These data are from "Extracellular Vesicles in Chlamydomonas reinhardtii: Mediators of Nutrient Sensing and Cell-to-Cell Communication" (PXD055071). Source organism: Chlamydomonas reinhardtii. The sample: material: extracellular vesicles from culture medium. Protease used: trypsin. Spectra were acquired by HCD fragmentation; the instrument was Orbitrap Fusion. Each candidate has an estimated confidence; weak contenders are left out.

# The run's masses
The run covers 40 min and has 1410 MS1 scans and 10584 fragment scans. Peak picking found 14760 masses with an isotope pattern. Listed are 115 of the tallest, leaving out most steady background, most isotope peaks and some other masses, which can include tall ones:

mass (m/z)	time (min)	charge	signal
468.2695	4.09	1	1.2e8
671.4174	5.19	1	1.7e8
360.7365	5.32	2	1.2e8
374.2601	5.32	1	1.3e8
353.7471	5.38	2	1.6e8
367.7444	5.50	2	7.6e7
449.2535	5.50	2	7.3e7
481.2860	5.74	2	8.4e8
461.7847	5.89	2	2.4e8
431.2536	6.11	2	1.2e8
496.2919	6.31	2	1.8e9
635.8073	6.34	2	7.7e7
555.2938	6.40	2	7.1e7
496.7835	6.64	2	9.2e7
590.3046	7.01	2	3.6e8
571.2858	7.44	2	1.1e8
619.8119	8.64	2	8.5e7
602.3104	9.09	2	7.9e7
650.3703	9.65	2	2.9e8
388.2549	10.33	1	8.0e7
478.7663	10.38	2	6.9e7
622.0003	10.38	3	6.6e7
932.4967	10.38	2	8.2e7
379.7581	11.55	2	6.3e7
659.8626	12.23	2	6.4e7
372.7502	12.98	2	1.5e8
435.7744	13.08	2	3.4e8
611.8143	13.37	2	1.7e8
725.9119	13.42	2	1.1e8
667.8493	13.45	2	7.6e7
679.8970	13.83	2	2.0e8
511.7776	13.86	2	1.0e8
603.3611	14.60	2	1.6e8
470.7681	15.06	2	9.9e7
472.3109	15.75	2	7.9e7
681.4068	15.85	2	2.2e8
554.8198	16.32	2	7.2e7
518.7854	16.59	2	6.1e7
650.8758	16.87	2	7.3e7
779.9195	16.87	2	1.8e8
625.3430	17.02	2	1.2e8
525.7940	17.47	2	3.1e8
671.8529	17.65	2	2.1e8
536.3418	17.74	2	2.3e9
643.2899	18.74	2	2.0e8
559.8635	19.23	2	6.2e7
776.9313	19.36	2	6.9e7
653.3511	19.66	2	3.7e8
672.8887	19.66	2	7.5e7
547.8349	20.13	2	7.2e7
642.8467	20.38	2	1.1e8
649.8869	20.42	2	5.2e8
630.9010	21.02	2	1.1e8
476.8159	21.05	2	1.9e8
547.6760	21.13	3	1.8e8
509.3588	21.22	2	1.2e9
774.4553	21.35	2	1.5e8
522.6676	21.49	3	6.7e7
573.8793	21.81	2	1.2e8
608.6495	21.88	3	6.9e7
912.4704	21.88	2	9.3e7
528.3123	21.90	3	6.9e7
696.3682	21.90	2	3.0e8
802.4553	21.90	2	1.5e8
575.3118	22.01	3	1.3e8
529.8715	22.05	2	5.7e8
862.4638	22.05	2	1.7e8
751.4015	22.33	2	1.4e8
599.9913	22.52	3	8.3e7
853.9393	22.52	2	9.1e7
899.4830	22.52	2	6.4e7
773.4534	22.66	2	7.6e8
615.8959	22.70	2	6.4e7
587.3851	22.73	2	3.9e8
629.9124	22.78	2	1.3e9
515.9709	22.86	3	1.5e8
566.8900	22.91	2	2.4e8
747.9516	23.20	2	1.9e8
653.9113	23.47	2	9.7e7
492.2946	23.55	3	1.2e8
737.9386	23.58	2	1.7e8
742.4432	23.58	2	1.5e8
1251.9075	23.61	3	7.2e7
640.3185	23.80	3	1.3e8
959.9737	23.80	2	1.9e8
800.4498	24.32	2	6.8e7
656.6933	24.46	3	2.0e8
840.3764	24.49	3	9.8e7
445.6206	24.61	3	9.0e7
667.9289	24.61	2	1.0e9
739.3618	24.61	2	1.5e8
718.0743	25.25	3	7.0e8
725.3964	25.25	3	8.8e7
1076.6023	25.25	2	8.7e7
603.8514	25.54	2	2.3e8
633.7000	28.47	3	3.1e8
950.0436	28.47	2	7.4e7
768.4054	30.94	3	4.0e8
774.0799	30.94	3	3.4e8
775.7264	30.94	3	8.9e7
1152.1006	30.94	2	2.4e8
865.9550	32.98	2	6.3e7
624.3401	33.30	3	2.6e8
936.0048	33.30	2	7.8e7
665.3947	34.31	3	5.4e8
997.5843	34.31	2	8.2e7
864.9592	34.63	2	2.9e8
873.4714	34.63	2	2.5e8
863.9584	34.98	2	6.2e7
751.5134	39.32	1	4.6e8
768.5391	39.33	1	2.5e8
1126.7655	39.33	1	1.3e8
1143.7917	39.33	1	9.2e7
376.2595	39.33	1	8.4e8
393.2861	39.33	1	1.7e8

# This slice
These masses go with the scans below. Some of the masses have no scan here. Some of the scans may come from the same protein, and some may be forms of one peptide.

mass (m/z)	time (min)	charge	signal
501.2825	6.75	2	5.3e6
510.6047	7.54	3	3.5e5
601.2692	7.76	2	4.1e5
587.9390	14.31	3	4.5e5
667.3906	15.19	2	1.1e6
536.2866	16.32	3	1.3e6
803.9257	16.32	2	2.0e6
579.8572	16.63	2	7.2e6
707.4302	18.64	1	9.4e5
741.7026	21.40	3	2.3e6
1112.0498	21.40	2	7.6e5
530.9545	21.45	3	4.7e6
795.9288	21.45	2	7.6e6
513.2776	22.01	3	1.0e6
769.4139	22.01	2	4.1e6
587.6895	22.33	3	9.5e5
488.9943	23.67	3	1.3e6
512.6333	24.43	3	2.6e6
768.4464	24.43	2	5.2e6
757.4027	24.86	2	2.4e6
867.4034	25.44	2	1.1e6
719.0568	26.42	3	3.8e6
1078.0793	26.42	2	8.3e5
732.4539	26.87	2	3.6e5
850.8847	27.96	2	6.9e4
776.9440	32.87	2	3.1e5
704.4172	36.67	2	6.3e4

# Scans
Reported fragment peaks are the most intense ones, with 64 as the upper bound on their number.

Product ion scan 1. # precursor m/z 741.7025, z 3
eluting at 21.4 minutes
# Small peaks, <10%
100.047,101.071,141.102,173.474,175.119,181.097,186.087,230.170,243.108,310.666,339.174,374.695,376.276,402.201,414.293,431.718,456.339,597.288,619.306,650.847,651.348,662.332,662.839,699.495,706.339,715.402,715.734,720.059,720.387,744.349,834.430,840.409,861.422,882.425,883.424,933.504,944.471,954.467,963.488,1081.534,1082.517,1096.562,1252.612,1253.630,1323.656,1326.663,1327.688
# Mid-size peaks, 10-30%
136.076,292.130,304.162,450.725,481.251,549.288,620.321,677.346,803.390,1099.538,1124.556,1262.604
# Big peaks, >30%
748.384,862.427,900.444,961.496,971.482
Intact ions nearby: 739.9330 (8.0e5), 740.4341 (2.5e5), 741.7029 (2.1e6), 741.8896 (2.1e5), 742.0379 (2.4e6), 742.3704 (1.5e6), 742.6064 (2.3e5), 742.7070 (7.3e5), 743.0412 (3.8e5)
Match: [TMT6plex]-GFDAGANVYQAPPSSLDER
Estimated confidence: 0.99
From: Aconitate hydratase, mitochondrial (CHLRE_01g042750v5, A0A2K3E7I5)
Fragment ions: 101.07: imm Q | 136.08: imm Y | 175.12: y1 | 186.09: internal AN | 230.17: intact tag | 243.11: internal GAN | 292.13: internal YQ | 304.16: y2 | 402.20: y7 2+ | 450.73: y8 2+ | 549.29: b3 | 597.29: y17 3+ | 619.31: y5 | 620.32: b4 | 677.35: b5 | 706.34: y6 | 720.39: a6 | 748.38: b6 | 803.39: y7 | 834.43: a7 | 862.43: b7 | 882.43: y8-H2O | 883.42: y8-NH3 | 900.44: y8 | 933.50: a8 | 944.47: b8-NH3 | 961.50: b8 | 971.48: y9 | 1081.53: y10-H2O | 1082.52: y10-NH3 | 1096.56: a9 | 1099.54: y10 | 1124.56: b9 | 1252.61: b10 | 1262.60: y11 | 1323.66: b11

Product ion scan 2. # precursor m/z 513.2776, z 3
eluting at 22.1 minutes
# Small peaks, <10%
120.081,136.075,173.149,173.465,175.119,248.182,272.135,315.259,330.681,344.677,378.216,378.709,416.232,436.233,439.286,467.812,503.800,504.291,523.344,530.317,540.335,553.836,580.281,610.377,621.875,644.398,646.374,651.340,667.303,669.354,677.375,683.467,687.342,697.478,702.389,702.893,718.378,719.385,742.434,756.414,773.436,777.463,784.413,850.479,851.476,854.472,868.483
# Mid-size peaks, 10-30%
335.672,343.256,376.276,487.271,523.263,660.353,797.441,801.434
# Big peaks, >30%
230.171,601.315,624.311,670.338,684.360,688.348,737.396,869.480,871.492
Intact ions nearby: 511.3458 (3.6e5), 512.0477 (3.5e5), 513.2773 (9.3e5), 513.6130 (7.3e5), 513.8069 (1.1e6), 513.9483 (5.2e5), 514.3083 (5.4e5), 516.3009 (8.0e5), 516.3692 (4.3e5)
Match: [TMT6plex]-GEANSIITSFNR
Estimated confidence: 0.99
From: Aconitate hydratase, mitochondrial (CHLRE_01g042750v5, A0A2K3E7I5)
Fragment ions: 120.08: imm F | 175.12: y1 | 230.17: intact tag | 272.14: y2-NH3 | 416.23: b2 | 436.23: y3 | 487.27: b3 | 523.26: y4 | 601.32: b4 | 624.31: y5 | 660.35: a5 | 670.34: b5-H2O | 688.35: b5 | 719.39: y6-H2O | 737.40: y6 | 773.44: a6 | 801.43: b6 | 850.48: y7

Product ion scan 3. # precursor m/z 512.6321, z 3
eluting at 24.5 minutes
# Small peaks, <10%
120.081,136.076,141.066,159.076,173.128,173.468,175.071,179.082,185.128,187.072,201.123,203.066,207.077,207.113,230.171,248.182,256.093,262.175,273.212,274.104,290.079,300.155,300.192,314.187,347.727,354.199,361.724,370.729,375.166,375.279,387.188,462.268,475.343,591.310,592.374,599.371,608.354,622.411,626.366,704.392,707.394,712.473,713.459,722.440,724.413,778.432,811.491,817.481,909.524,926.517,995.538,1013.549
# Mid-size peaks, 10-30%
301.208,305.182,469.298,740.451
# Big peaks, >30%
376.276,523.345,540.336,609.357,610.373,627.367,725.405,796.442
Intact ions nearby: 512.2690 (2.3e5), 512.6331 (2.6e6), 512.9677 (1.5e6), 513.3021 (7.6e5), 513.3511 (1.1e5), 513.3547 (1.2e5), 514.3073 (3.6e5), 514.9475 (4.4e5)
Match: [TMT6plex]-APAASLADSFK[TMT6plex]
Estimated confidence: 0.99
From: Aconitate hydratase, mitochondrial (CHLRE_01g042750v5, A0A2K3E7I5)
Fragment ions: 120.08: imm F | 141.07: internal AS-H2O | 159.08: internal AS | 173.13: internal SL-CO | 175.07: internal DS-CO | 185.13: internal LA | 187.07: internal AD | 201.12: internal SL | 203.07: internal DS | 230.17: intact tag | 256.09: internal ADS-H2O | 262.18: y2 2+ | 273.21: a1 | 274.10: internal ADS | 300.16: internal LAD | 301.21: b1 | 354.20: y4-H2O 2+ | 376.28: y1 | 387.19: internal SLAD | 469.30: b3 | 523.35: y2 | 540.34: b4 | 599.37: a5 | 609.36: b5-H2O | 610.37: y3 | 627.37: b5 | 707.39: y4-H2O | 722.44: b6-H2O | 725.41: y4 | 740.45: b6 | 778.43: y5-H2O | 796.44: y5 | 811.49: b7 | 909.52: y6 | 926.52: b8 | 995.54: b9-H2O | 1013.55: b9

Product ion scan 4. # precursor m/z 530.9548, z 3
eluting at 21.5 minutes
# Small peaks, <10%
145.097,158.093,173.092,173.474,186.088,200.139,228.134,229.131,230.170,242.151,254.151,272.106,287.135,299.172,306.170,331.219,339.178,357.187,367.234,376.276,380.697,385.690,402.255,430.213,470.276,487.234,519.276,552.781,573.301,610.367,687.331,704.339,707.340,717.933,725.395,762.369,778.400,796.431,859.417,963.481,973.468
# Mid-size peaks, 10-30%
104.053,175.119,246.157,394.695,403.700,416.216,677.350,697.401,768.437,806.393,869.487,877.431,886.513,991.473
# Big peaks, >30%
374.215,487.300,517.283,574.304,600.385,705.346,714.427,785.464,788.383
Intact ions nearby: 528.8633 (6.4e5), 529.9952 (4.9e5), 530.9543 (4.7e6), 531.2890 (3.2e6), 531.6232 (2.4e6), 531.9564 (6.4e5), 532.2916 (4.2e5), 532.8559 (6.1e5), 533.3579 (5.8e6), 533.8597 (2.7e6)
Match: [TMT6plex]-TADGMTANLLQAR
Estimated confidence: 0.99
From: FAS1 domain-containing protein (CHLRE_12g492700v5, A0A2K3D1W1)
Fragment ions: 104.05: imm M | 145.10: internal TA-CO | 158.09: y1-NH3 | 173.09: internal TA | 175.12: y1 | 186.09: internal AN | 200.14: internal NL-CO | 228.13: internal NL | 229.13: y2-NH3 | 230.17: intact tag | 242.15: internal LQ | 246.16: y2 | 287.14: internal TAN | 299.17: internal ANL | 331.22: b1 | 357.19: y3-NH3 | 374.22: y3 | 402.26: b2 | 470.28: y4-NH3 | 487.30: y4 | 517.28: b3 | 574.30: b4 | 600.39: y5 | 677.35: a5 | 687.33: b5-H2O | 697.40: y6-NH3 | 705.35: b5 | 714.43: y6 | 768.44: y7-NH3 | 778.40: a6 | 785.46: y7 | 788.38: b6-H2O | 806.39: b6 | 859.42: b7-H2O | 869.49: y8-NH3 | 877.43: b7 | 886.51: y8 | 963.48: a8 | 973.47: b8-H2O | 991.47: b8

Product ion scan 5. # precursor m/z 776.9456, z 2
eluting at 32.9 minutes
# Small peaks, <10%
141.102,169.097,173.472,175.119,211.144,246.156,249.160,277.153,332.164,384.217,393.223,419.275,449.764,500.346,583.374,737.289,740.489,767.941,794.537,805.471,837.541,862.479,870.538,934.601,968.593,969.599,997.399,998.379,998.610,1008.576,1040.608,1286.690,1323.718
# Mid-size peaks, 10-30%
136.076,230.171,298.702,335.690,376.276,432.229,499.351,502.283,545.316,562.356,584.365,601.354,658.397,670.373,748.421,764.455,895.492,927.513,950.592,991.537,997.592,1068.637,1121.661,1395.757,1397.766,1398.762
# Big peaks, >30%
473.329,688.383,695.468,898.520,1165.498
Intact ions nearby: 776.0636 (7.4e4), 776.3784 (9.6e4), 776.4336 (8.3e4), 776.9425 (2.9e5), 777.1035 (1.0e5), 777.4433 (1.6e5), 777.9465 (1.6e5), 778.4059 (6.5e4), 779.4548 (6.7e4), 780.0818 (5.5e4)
Match: [TMT6plex]-SDLLFGEWK[TMT6plex]
Estimated confidence: 0.99
From: Plastid lipid-associated protein/fibrillin conserved domain-containing protein (CHLRE_07g325736v5, A0A2K3DJF7)
Fragment ions: 230.17: intact tag | 376.28: y1 | 432.23: b2 | 545.32: b3 | 562.36: y2 | 658.40: b4 | 748.42: y4 | 767.94: precursor-H2O 2+ | 805.47: b5 | 862.48: b6 | 895.49: y5 | 991.54: b7 | 1008.58: y6 | 1121.66: y7

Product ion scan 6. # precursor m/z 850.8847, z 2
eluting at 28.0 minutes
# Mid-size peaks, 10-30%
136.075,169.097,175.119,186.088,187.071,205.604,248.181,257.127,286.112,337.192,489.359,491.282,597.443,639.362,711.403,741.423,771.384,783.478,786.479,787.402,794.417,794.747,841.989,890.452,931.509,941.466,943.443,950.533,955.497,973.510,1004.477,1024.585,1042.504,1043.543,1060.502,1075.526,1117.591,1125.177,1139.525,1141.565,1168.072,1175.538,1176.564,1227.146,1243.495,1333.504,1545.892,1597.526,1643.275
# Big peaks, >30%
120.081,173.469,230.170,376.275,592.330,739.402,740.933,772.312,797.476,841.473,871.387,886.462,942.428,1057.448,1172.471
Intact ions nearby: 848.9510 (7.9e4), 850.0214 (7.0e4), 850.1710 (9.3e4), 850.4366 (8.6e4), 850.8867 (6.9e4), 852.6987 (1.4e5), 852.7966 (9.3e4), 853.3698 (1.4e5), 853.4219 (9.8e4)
Match: not identified

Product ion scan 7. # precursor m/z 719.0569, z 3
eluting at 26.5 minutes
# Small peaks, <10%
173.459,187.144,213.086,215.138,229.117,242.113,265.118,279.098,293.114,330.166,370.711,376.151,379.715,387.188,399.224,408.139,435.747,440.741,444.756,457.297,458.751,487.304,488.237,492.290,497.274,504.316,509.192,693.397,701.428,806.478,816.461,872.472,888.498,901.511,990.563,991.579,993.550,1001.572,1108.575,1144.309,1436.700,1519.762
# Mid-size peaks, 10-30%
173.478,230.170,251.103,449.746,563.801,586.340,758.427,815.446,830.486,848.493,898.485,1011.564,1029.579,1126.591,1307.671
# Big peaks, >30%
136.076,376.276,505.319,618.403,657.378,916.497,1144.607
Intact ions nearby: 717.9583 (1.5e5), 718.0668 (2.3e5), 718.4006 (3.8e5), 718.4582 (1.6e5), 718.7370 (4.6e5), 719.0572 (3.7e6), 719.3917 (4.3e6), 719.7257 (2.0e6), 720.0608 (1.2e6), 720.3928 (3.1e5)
Match: [TMT6plex]-LNEATGTIDYETLEK[TMT6plex]
Estimated confidence: 0.99
From: Serine hydroxymethyltransferase (CHLRE_09g411900v5, A8J4R9)
Fragment ions: 136.08: imm Y | 187.14: internal TI-CO | 215.14: internal TI | 229.12: internal ID | 230.17: intact tag | 251.10: internal DY-CO | 265.12: internal YE-CO | 279.10: internal DY | 293.11: internal YE | 330.17: internal TID | 376.28: y1 | 387.19: internal GTID | 408.14: internal DYE | 457.30: b2 | 487.30: y2-H2O | 497.27: y6-H2O 2+ | 505.32: y2 | 509.19: internal DYET | 563.80: y7 2+ | 586.34: b3 | 618.40: y3 | 657.38: b4 | 758.43: b5 | 815.45: b6 | 830.49: y5-H2O | 848.49: y5 | 888.50: a7 | 898.49: b7-H2O | 916.50: b7 | 993.55: y6-H2O | 1011.56: y6 | 1029.58: b8 | 1108.58: y7-H2O | 1126.59: y7 | 1144.61: b9 | 1307.67: b10 | 1436.70: b11 | 1519.76: b12-H2O

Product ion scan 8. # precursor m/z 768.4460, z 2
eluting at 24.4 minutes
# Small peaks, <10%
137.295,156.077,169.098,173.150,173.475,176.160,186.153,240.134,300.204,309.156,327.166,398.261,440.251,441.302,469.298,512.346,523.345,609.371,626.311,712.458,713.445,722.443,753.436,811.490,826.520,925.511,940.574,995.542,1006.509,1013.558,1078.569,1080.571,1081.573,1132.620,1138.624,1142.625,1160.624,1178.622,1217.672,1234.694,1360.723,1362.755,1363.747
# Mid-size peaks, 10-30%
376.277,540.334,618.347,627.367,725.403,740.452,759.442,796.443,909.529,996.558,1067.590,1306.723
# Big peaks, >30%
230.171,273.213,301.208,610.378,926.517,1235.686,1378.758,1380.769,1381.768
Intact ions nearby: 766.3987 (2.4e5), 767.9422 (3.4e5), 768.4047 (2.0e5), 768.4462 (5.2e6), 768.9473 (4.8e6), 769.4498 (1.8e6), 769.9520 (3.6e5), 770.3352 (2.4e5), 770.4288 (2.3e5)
Same neutral mass as scan 3, in a different charge state and at about the same time. Shared peaks include that scan's b8, b9, y1, y2, y3, y4, y5 and y6.
Match: [TMT6plex]-APAASLADSFK[TMT6plex]
Estimated confidence: 0.99
From: Aconitate hydratase, mitochondrial (CHLRE_01g042750v5, A0A2K3E7I5)
Fragment ions: 169.10: internal PA | 230.17: intact tag | 240.13: internal PAA | 273.21: a1 | 301.21: b1 | 327.17: internal PAAS | 376.28: y1 | 398.26: b2 | 440.25: internal PAASL | 441.30: a3 | 469.30: b3 | 523.35: y2 | 540.33: b4 | 610.38: y3 | 618.35: y10 2+ | 627.37: b5 | 712.46: a6 | 722.44: b6-H2O | 725.40: y4 | 740.45: b6 | 759.44: precursor-H2O 2+ | 796.44: y5 | 811.49: b7 | 909.53: y6 | 926.52: b8 | 995.54: b9-H2O | 996.56: y7 | 1013.56: b9 | 1067.59: y8 | 1132.62: a10 | 1138.62: y9 | 1160.62: b10 | 1217.67: y10-H2O | 1235.69: y10

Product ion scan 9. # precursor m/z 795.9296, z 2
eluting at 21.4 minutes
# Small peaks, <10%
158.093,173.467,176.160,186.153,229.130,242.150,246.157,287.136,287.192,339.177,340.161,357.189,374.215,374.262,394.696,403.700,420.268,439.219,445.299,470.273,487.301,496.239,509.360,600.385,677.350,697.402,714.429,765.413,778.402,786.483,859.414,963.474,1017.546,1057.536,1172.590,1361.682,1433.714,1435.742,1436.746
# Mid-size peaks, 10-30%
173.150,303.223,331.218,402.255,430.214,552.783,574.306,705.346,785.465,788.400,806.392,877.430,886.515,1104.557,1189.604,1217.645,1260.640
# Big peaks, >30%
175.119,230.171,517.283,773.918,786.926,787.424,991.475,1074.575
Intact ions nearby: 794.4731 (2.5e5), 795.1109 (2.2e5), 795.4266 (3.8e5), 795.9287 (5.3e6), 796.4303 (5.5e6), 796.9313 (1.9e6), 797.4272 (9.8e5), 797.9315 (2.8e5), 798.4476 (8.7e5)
Same neutral mass as scan 4, in a different charge state and at about the same time. The peaks in common include that scan's y1, y2, y3, y4, y5, y6, y7 and y8.
Match: [TMT6plex]-TADGMTANLLQAR
Estimated confidence: 0.99
From: FAS1 domain-containing protein (CHLRE_12g492700v5, A0A2K3D1W1)
Fragment ions: 158.09: y1-NH3 | 175.12: y1 | 229.13: y2-NH3 | 230.17: intact tag | 242.15: internal LQ | 246.16: y2 | 287.14: internal TAN | 303.22: a1 | 331.22: b1 | 357.19: y3-NH3 | 374.22: y3 | 374.26: a2 | 402.26: b2 | 470.27: y4-NH3 | 487.30: y4 | 517.28: b3 | 574.31: b4 | 600.39: y5 | 677.35: a5 | 697.40: y6-NH3 | 705.35: b5 | 714.43: y6 | 778.40: a6 | 785.47: y7 | 786.93: precursor-H2O 2+ | 787.42: precursor-H2O 2+ iso1 | 806.39: b6 | 859.41: b7-H2O | 877.43: b7 | 886.52: y8 | 963.47: a8 | 991.48: b8 | 1017.55: y9 | 1074.58: y10 | 1104.56: b9 | 1189.60: y11 | 1217.65: b10 | 1260.64: y12

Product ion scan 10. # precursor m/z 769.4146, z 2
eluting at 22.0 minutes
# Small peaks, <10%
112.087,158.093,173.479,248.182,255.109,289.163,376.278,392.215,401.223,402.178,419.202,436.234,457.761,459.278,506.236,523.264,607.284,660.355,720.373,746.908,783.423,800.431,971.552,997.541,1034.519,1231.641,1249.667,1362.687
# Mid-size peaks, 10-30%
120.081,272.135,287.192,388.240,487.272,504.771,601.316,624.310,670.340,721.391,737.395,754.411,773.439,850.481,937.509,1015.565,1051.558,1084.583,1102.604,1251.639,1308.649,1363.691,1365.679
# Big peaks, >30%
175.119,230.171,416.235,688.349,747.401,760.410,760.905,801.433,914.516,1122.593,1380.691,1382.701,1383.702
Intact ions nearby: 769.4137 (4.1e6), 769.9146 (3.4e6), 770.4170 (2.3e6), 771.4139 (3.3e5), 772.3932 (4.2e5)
Same neutral mass as scan 2, at another charge and at about the same time. The peaks in common include that scan's b5, b6, y1, y3, y4, y5, y6 and y7.
Match: [TMT6plex]-GEANSIITSFNR
Estimated confidence: 0.99
From: Aconitate hydratase, mitochondrial (CHLRE_01g042750v5, A0A2K3E7I5)
Fragment ions: 112.09: imm R-NH3 | 120.08: imm F | 158.09: y1-NH3 | 175.12: y1 | 230.17: intact tag | 272.14: y2-NH3 | 287.19: b1 | 289.16: y2 | 388.24: a2 | 416.24: b2 | 419.20: y3-NH3 | 436.23: y3 | 459.28: a3 | 487.27: b3 | 506.24: y4-NH3 | 523.26: y4 | 601.32: b4 | 607.28: y5-NH3 | 624.31: y5 | 660.36: a5 | 670.34: b5-H2O | 688.35: b5 | 720.37: y6-NH3 | 737.40: y6 | 760.41: precursor-H2O 2+ | 760.91: precursor-NH3 2+ | 773.44: a6 | 783.42: b6-H2O | 801.43: b6 | 850.48: y7 | 914.52: b7 | 937.51: y8 | 1015.57: b8 | 1034.52: y9-NH3 | 1051.56: y9 | 1084.58: b9-H2O | 1102.60: b9 | 1122.59: y10 | 1249.67: b10 | 1251.64: y11

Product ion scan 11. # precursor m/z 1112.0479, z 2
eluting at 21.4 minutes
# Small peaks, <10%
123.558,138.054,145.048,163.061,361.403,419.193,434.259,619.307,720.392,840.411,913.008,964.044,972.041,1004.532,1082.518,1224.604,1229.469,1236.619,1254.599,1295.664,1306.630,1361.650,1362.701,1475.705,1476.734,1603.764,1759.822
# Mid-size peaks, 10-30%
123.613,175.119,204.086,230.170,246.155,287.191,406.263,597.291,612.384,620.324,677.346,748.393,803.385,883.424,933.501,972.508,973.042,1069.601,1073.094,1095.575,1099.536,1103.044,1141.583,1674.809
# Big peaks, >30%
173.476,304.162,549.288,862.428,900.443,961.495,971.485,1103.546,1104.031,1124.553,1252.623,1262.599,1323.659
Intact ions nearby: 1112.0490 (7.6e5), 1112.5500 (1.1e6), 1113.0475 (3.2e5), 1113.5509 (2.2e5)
The same neutral mass as scan 1, at another charge and at about the same time. Recurring here: that scan's y1, y2, y5, y7, y8, y9, y10 and y11.
Match: [TMT6plex]-GFDAGANVYQAPPSSLDER
Estimated confidence: 0.99
From: Aconitate hydratase, mitochondrial (CHLRE_01g042750v5, A0A2K3E7I5)
Fragment ions: 175.12: y1 | 230.17: intact tag | 287.19: b1 | 304.16: y2 | 406.26: a2 | 419.19: y3 | 434.26: b2 | 549.29: b3 | 597.29: internal PPSSLD | 619.31: y5 | 620.32: b4 | 677.35: b5 | 720.39: a6 | 748.39: b6 | 803.39: y7 | 862.43: b7 | 883.42: y8-NH3 | 900.44: y8 | 933.50: a8 | 961.50: b8 | 971.49: y9 | 1082.52: y10-NH3 | 1099.54: y10 | 1103.04: precursor-H2O 2+ | 1103.55: precursor-NH3 2+ | 1124.55: b9 | 1252.62: b10 | 1262.60: y11 | 1295.66: a11 | 1306.63: b11-NH3 | 1323.66: b11 | 1361.65: y12 | 1475.71: y13 | 1603.76: y15 | 1674.81: y16

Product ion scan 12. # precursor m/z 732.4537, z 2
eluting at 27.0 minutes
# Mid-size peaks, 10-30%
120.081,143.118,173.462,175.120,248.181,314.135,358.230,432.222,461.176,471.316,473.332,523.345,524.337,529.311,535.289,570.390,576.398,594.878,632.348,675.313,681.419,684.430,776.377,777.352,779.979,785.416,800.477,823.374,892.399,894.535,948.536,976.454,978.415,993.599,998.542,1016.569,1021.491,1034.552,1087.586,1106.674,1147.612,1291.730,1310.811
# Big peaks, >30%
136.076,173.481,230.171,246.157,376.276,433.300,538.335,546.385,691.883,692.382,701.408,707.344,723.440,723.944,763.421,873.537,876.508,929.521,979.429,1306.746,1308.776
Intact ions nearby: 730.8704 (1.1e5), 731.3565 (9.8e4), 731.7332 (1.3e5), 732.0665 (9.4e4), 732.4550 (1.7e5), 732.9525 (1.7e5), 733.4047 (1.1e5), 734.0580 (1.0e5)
Match: [TMT6plex]-QLVNVSAFK[TMT6plex]
Estimated confidence: 0.99
From: NAD(P)-binding domain-containing protein (CHLRE_16g672050v5, A8J3E5)
Fragment ions: 120.08: imm F | 230.17: intact tag | 358.23: b1 | 376.28: y1 | 471.32: b2 | 523.35: y2 | 570.39: b3 | 681.42: y4 | 684.43: b4 | 723.44: precursor-H2O 2+ | 723.94: precursor-NH3 2+ | 876.51: y6-H2O | 894.54: y6 | 993.60: y7 | 1106.67: y8

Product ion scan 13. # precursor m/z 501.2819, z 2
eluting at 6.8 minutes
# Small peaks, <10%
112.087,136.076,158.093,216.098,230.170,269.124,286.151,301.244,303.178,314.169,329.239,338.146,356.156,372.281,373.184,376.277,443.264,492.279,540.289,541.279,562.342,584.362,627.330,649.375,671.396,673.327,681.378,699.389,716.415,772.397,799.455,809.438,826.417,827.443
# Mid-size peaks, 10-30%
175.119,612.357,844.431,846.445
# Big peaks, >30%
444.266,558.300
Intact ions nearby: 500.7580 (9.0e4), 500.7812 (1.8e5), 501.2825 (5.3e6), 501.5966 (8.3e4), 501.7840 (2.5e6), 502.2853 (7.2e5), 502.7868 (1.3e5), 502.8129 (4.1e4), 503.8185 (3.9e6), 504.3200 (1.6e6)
Match: [TMT6plex]-VDPASQR
Estimated confidence: 0.99
From: Aconitate hydratase, mitochondrial (CHLRE_01g042750v5, A0A2K3E7I5)
Fragment ions: 112.09: imm R-NH3 | 158.09: y1-NH3 | 175.12: y1 | 216.10: internal SQ | 230.17: intact tag | 286.15: y2-NH3 | 301.24: a1 | 303.18: y2 | 329.24: b1 | 373.18: y3-NH3 | 444.27: b2 | 492.28: precursor-H2O 2+ | 540.29: y5-H2O | 541.28: y5-NH3 | 558.30: y5 | 584.36: a4 | 612.36: b4 | 671.40: a5 | 673.33: y6 | 681.38: b5-H2O | 699.39: b5 | 799.46: a6 | 809.44: b6-H2O | 827.44: b6

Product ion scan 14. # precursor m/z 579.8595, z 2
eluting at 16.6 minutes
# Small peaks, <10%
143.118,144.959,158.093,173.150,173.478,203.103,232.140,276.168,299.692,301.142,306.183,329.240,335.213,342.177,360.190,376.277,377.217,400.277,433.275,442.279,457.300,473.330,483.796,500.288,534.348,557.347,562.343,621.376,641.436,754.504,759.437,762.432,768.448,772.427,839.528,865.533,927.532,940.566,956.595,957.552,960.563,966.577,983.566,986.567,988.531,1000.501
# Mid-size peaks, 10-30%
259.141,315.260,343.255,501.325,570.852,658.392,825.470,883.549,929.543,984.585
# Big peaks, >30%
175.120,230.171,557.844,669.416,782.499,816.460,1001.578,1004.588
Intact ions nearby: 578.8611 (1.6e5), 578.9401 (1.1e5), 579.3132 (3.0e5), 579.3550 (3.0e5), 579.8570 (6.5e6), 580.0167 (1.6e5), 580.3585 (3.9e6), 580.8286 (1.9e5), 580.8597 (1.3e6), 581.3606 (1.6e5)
Match: [TMT6plex]-IGTPALTTR
Estimated confidence: 0.99
From: Serine hydroxymethyltransferase (CHLRE_09g411900v5, A8J4R9)
Fragment ions: 158.09: y1-NH3 | 175.12: y1 | 203.10: internal TT | 230.17: intact tag | 259.14: y2-NH3 | 276.17: y2 | 315.26: a1 | 343.26: b1 | 360.19: y3-NH3 | 377.22: y3 | 400.28: b2 | 473.33: a3 | 501.33: b3 | 570.85: precursor-H2O 2+ | 658.39: y6 | 669.42: b5 | 754.50: a6 | 759.44: y7 | 782.50: b6 | 816.46: y8 | 865.53: b7-H2O | 883.55: b7 | 966.58: b8-H2O

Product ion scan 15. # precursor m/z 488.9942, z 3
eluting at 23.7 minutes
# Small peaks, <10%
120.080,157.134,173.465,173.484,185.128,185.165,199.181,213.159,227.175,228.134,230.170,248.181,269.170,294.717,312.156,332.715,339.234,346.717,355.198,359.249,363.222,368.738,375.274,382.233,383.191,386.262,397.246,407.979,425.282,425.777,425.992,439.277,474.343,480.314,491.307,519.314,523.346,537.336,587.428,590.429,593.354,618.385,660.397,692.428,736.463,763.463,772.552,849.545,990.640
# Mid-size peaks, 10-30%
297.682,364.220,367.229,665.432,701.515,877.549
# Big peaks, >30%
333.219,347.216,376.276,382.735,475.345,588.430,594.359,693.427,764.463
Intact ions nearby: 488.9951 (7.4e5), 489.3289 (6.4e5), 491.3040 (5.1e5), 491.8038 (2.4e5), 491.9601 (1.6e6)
Match: [TMT6plex]-HLGGVAIIVK[TMT6plex]
Estimated confidence: 0.99
From: Aconitate hydratase, mitochondrial (CHLRE_01g042750v5, A0A2K3E7I5)
Fragment ions: 157.13: internal AI-CO | 185.13: internal AI | 185.17: internal IV-CO | 199.18: internal II-CO | 213.16: internal IV | 227.18: internal II | 228.13: internal LGG | 230.17: intact tag | 269.17: b3 2+ | 294.72: y3 2+ | 297.68: b4 2+ | 339.23: a1 | 347.22: b5 2+ | 359.25: y1-NH3 | 367.23: b1 | 376.28: y1 | 382.74: b6 2+ | 439.28: b7 2+ | 475.35: y2 | 480.31: b2 | 537.34: b3 | 588.43: y3 | 594.36: b4 | 665.43: a5 | 693.43: b5 | 701.52: y4 | 736.46: a6 | 764.46: b6 | 772.55: y5 | 877.55: b7 | 990.64: b8

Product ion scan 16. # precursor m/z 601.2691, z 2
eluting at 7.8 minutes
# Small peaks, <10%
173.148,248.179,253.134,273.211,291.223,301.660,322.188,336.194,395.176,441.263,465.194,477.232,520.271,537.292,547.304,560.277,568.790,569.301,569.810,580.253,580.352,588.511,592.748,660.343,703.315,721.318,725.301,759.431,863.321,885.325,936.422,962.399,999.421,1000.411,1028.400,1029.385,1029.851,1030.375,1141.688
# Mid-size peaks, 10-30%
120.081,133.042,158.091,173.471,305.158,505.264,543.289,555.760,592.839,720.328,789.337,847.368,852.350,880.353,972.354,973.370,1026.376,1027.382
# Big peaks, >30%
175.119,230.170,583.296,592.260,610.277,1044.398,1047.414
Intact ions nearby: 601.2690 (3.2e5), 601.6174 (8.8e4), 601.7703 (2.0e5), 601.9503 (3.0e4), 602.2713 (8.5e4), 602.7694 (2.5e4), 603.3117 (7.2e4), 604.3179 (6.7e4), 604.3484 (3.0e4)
Match: [TMT6plex]-SC[Carbamidomethyl]DQC[Carbamidomethyl]FR
Estimated confidence: 0.99
From: Uncharacterized protein (CHLRE_01g018350v5, A0A2K3E5W8)
Fragment ions: 120.08: imm F | 133.04: imm C(cam) | 158.09: y1-NH3 | 175.12: y1 | 230.17: intact tag | 305.16: y2-NH3 | 322.19: y2 | 465.19: y3-NH3 | 477.23: b2 | 592.26: b3 | 592.75: precursor-NH3 2+ | 610.28: y4 | 720.33: b4 | 725.30: y5 | 852.35: a5 | 863.32: b5-NH3 | 880.35: b5 | 885.33: y6

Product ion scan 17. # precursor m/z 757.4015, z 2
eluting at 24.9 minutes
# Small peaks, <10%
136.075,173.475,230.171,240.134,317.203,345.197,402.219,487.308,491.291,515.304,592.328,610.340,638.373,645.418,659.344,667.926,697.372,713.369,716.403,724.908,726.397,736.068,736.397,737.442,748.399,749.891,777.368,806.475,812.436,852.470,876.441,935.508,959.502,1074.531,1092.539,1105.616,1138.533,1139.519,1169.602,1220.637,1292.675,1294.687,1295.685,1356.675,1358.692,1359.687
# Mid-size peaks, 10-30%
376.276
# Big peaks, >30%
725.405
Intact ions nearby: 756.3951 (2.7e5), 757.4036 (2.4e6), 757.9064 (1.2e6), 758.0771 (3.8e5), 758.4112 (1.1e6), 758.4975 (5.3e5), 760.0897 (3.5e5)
Match: [TMT6plex]-DGIM[Oxidation]DVFDK[TMT6plex]
Estimated confidence: 0.99
From: Aconitate hydratase, mitochondrial (CHLRE_01g042750v5, A0A2K3E7I5)
Fragment ions: 230.17: intact tag | 317.20: a1 | 345.20: b1 | 376.28: y1 | 402.22: b2 | 487.31: a3 | 515.30: b3 | 638.37: y3 | 713.37: b5-CH4SO | 725.41: precursor-CH4SO 2+ | 737.44: y4 | 748.40: precursor-H2O 2+ | 777.37: b5 | 812.44: b6-CH4SO | 852.47: y5 | 876.44: b6 | 935.51: y6-CH4SO | 959.50: b7-CH4SO | 1074.53: b8-CH4SO | 1105.62: y8-CH4SO | 1138.53: b8 | 1169.60: y8

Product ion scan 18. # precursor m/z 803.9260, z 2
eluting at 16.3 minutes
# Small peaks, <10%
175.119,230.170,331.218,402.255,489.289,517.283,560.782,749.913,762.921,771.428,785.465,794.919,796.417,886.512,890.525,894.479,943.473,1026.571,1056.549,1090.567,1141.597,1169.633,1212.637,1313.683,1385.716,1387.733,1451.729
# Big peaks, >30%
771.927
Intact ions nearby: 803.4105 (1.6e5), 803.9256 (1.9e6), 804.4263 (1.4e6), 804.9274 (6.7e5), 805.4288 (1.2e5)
Relative to scan 9, the neutral mass is about 15.99 Da heavier. Shared peaks include scan 9's b1, b2, b3, y1, y7 and y8. Shifted by that mass: scan 9's y10 to 1090.57.
Match: [TMT6plex]-TADGM[Oxidation]TANLLQAR
Estimated confidence: 0.90
From: FAS1 domain-containing protein (CHLRE_12g492700v5, A0A2K3D1W1)
Fragment ions: 175.12: y1 | 230.17: intact tag | 331.22: b1 | 402.26: b2 | 489.29: a3 | 517.28: b3 | 771.93: precursor-CH4SO 2+ | 785.47: y7 | 794.92: precursor-H2O 2+ | 886.51: y8 | 943.47: b8-CH4SO | 1026.57: y10-CH4SO | 1056.55: b9-CH4SO | 1090.57: y10 | 1141.60: y11-CH4SO | 1169.63: b10-CH4SO | 1212.64: y12-CH4SO

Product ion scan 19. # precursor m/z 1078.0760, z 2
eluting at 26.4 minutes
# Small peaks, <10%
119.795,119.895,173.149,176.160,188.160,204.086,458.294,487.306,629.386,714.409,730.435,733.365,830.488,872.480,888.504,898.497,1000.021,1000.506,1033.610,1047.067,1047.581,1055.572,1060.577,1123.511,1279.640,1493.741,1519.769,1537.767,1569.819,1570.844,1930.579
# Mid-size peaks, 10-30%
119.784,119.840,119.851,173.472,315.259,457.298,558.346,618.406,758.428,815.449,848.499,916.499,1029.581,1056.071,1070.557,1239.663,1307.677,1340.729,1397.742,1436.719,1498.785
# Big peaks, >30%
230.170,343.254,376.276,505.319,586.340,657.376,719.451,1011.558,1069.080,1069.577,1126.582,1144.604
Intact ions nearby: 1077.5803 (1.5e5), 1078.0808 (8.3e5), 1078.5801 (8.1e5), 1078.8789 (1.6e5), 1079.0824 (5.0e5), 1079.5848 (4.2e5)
Same neutral mass as scan 7, at another charge and at about the same time. Shared peaks include scan 7's b10, b11, y1, y2, y3, y5, y6 and y7.
Match: [TMT6plex]-LNEATGTIDYETLEK[TMT6plex]
Estimated confidence: 0.90
From: Serine hydroxymethyltransferase (CHLRE_09g411900v5, A8J4R9)
Fragment ions: 230.17: intact tag | 315.26: a1 | 343.25: b1 | 376.28: y1 | 457.30: b2 | 487.31: y2-H2O | 505.32: y2 | 558.35: a3 | 586.34: b3 | 618.41: y3 | 629.39: a4 | 657.38: b4 | 719.45: y4 | 730.44: a5 | 758.43: b5 | 815.45: b6 | 830.49: y5-H2O | 848.50: y5 | 888.50: a7 | 898.50: b7-H2O | 916.50: b7 | 1011.56: y6 | 1029.58: b8 | 1069.08: precursor-H2O 2+ | 1069.58: precursor-NH3 2+ | 1126.58: y7 | 1144.60: b9 | 1239.66: y8 | 1307.68: b10 | 1340.73: y9 | 1397.74: y10 | 1436.72: b11 | 1498.79: y11 | 1519.77: b12-H2O | 1537.77: b12 | 1569.82: y12

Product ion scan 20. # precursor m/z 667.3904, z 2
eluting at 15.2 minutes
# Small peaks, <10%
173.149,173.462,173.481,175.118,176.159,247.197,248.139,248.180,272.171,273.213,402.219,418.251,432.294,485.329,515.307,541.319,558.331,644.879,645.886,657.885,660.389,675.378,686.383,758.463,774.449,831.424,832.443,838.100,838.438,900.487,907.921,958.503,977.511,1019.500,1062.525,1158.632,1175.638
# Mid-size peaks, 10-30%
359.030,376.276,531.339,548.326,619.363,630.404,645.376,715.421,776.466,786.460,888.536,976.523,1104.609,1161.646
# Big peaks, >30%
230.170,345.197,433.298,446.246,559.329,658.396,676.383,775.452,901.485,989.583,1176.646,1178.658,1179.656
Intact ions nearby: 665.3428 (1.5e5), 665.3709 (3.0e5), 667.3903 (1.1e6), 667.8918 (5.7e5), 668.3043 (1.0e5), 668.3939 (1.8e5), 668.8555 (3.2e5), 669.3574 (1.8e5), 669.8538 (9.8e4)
Match: [TMT6plex]-DTLVGADGK[TMT6plex]
Estimated confidence: 0.99
From: Aconitate hydratase, mitochondrial (CHLRE_01g042750v5, A0A2K3E7I5)
Fragment ions: 230.17: intact tag | 345.20: b1 | 376.28: y1 | 418.25: a2 | 433.30: y2 | 446.25: b2 | 531.34: a3 | 541.32: b3-H2O | 548.33: y3 | 559.33: b3 | 619.36: y4 | 630.40: a4 | 658.40: b4 | 676.38: y5 | 715.42: b5 | 758.46: a6 | 775.45: y6 | 786.46: b6 | 888.54: y7 | 901.49: b7 | 958.50: b8 | 989.58: y8

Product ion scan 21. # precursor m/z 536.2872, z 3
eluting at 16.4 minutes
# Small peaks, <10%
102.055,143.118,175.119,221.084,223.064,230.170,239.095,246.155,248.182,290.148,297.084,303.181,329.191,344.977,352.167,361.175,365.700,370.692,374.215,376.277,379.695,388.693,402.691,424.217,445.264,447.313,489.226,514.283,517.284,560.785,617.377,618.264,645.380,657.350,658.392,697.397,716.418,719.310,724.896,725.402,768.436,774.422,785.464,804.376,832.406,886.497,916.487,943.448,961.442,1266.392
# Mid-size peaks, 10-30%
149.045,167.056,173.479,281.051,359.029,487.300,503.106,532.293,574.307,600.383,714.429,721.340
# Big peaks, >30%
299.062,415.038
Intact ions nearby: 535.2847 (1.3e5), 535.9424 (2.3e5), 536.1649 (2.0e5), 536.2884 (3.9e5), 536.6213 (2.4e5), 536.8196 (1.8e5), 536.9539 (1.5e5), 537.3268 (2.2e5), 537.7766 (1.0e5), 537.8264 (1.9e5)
Same neutral mass as scan 18, at another charge and at about the same time. The peaks in common include scan 18's b3, y1 and y7.
Match: [TMT6plex]-TADGM[Oxidation]TANLLQAR
Estimated confidence: 0.99
From: FAS1 domain-containing protein (CHLRE_12g492700v5, A0A2K3D1W1)
Fragment ions: 175.12: y1 | 230.17: intact tag | 246.16: y2 | 374.22: y3 | 487.30: y4 | 517.28: b3 | 574.31: b4 | 600.38: y5 | 697.40: y6-NH3 | 714.43: y6 | 721.34: b5 | 768.44: y7-NH3 | 785.46: y7 | 804.38: b6-H2O

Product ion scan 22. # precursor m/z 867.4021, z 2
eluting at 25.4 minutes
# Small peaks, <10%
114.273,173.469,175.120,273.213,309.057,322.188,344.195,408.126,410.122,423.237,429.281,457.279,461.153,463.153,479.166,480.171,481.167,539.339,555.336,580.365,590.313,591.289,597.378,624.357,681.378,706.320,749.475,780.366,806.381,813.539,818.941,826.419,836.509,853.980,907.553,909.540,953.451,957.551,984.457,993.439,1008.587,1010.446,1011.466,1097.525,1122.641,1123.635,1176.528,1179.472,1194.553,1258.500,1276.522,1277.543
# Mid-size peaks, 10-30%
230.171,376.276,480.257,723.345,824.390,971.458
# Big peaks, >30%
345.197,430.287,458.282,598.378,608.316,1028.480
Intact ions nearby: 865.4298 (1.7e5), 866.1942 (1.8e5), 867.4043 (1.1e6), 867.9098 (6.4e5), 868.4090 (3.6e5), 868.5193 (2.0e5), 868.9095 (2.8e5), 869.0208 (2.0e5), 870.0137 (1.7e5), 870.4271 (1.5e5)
Match: [TMT6plex]-DLPC[Trioxidation]GFTDQGTFR
Estimated confidence: 0.90
From: FAS1 domain-containing protein (CHLRE_12g492700v5, A0A2K3D1W1)
Fragment ions: 175.12: y1 | 230.17: intact tag | 322.19: y2 | 345.20: b1 | 423.24: y3 | 430.29: a2 | 458.28: b2 | 480.26: y4 | 555.34: b3 | 591.29: y5-NH3 | 608.32: y5 | 723.35: y6 | 806.38: y7-H2O | 824.39: y7 | 953.45: y8-H2O | 971.46: y8 | 1011.47: b7 | 1028.48: y9 | 1179.47: y10 | 1276.52: y11

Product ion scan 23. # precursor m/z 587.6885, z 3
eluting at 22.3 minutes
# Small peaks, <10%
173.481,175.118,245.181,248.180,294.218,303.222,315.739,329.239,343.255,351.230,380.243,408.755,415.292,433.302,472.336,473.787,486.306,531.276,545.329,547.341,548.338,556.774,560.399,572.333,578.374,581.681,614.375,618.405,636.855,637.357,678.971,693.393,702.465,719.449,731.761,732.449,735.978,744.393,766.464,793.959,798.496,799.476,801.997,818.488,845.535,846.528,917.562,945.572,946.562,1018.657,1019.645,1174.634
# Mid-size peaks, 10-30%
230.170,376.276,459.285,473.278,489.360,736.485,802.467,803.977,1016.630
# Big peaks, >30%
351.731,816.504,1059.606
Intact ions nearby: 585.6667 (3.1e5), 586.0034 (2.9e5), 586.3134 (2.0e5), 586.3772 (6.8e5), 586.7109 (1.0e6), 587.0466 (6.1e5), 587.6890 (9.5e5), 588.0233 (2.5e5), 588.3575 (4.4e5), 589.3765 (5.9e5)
Match: [TMT6plex]-K[TMT6plex]N[Deamidated]GWPTELK[TMT6plex]
Estimated confidence: 0.99
From: Aconitate hydratase, mitochondrial (CHLRE_01g042750v5, A0A2K3E7I5)
Fragment ions: 230.17: intact tag | 245.18: y2 2+ | 294.22: b1 2+ | 351.73: b2 2+ | 376.28: y1 | 380.24: b3 2+ | 408.76: y5 2+ | 472.34: y2-NH3 | 473.28: b4 2+ | 489.36: y2 | 572.33: b6 2+ | 581.68: precursor-H2O 3+ | 618.41: y3 | 636.86: b7 2+ | 637.36: b7 2+ iso1 | 693.39: b8 2+ | 719.45: y4 | 798.50: y5-H2O | 799.48: y5-NH3 | 816.50: y5 | 1059.61: y7 | 1174.63: y8

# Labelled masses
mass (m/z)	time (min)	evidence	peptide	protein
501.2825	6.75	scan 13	[TMT6plex]-VDPASQR	Aconitate hydratase, mitochondrial (A0A2K3E7I5)
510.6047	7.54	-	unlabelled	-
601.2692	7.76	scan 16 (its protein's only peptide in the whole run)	[TMT6plex]-SC[Carbamidomethyl]DQC[Carbamidomethyl]FR	Uncharacterized protein (A0A2K3E5W8) (rests on one peptide)
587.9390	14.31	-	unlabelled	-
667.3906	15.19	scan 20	[TMT6plex]-DTLVGADGK[TMT6plex]	Aconitate hydratase, mitochondrial (A0A2K3E7I5)
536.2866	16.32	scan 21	[TMT6plex]-TADGM[Oxidation]TANLLQAR	FAS1 domain-containing protein (A0A2K3D1W1)
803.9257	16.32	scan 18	[TMT6plex]-TADGM[Oxidation]TANLLQAR	FAS1 domain-containing protein (A0A2K3D1W1)
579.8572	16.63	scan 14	[TMT6plex]-IGTPALTTR	Serine hydroxymethyltransferase (A8J4R9)
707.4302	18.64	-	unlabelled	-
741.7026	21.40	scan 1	[TMT6plex]-GFDAGANVYQAPPSSLDER	Aconitate hydratase, mitochondrial (A0A2K3E7I5)
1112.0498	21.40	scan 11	[TMT6plex]-GFDAGANVYQAPPSSLDER	Aconitate hydratase, mitochondrial (A0A2K3E7I5)
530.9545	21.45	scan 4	[TMT6plex]-TADGMTANLLQAR	FAS1 domain-containing protein (A0A2K3D1W1)
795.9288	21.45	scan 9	[TMT6plex]-TADGMTANLLQAR	FAS1 domain-containing protein (A0A2K3D1W1)
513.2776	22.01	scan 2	[TMT6plex]-GEANSIITSFNR	Aconitate hydratase, mitochondrial (A0A2K3E7I5)
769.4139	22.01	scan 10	[TMT6plex]-GEANSIITSFNR	Aconitate hydratase, mitochondrial (A0A2K3E7I5)
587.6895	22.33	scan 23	[TMT6plex]-K[TMT6plex]N[Deamidated]GWPTELK[TMT6plex]	Aconitate hydratase, mitochondrial (A0A2K3E7I5)
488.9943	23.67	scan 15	[TMT6plex]-HLGGVAIIVK[TMT6plex]	Aconitate hydratase, mitochondrial (A0A2K3E7I5)
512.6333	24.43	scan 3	[TMT6plex]-APAASLADSFK[TMT6plex]	Aconitate hydratase, mitochondrial (A0A2K3E7I5)
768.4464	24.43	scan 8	[TMT6plex]-APAASLADSFK[TMT6plex]	Aconitate hydratase, mitochondrial (A0A2K3E7I5)
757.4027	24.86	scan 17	[TMT6plex]-DGIM[Oxidation]DVFDK[TMT6plex]	Aconitate hydratase, mitochondrial (A0A2K3E7I5)
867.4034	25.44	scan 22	[TMT6plex]-DLPC[Trioxidation]GFTDQGTFR	FAS1 domain-containing protein (A0A2K3D1W1)
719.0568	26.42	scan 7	[TMT6plex]-LNEATGTIDYETLEK[TMT6plex]	Serine hydroxymethyltransferase (A8J4R9)
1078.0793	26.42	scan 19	[TMT6plex]-LNEATGTIDYETLEK[TMT6plex]	Serine hydroxymethyltransferase (A8J4R9)
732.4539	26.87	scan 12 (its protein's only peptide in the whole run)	[TMT6plex]-QLVNVSAFK[TMT6plex]	NAD(P)-binding domain-containing protein (A8J3E5) (rests on one peptide)
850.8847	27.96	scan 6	unlabelled	-
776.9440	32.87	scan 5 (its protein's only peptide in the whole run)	[TMT6plex]-SDLLFGEWK[TMT6plex]	Plastid lipid-associated protein/fibrillin conserved domain-containing protein (A0A2K3DJF7) (rests on one peptide)
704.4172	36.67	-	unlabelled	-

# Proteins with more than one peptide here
- Scans 1, 2, 3, 8, 10, 11, 13, 15, 17, 20 and 23: 8 peptides of Aconitate hydratase, mitochondrial (CHLRE_01g042750v5, A0A2K3E7I5). These scans cover residues 354-364, 411-419, 471-479, 504-515, 553-561, 577-595, 602-608 and 724-733 of its 828 residues.
- Scans 4, 9, 18, 21 and 22: 2 peptides of FAS1 domain-containing protein (CHLRE_12g492700v5, A0A2K3D1W1). These scans cover residues 295-320 of its 521 residues.
- Scans 7, 14 and 19: 2 peptides of Serine hydroxymethyltransferase (CHLRE_09g411900v5, A8J4R9). These scans cover residues 195-209 and 409-417 of its 487 residues.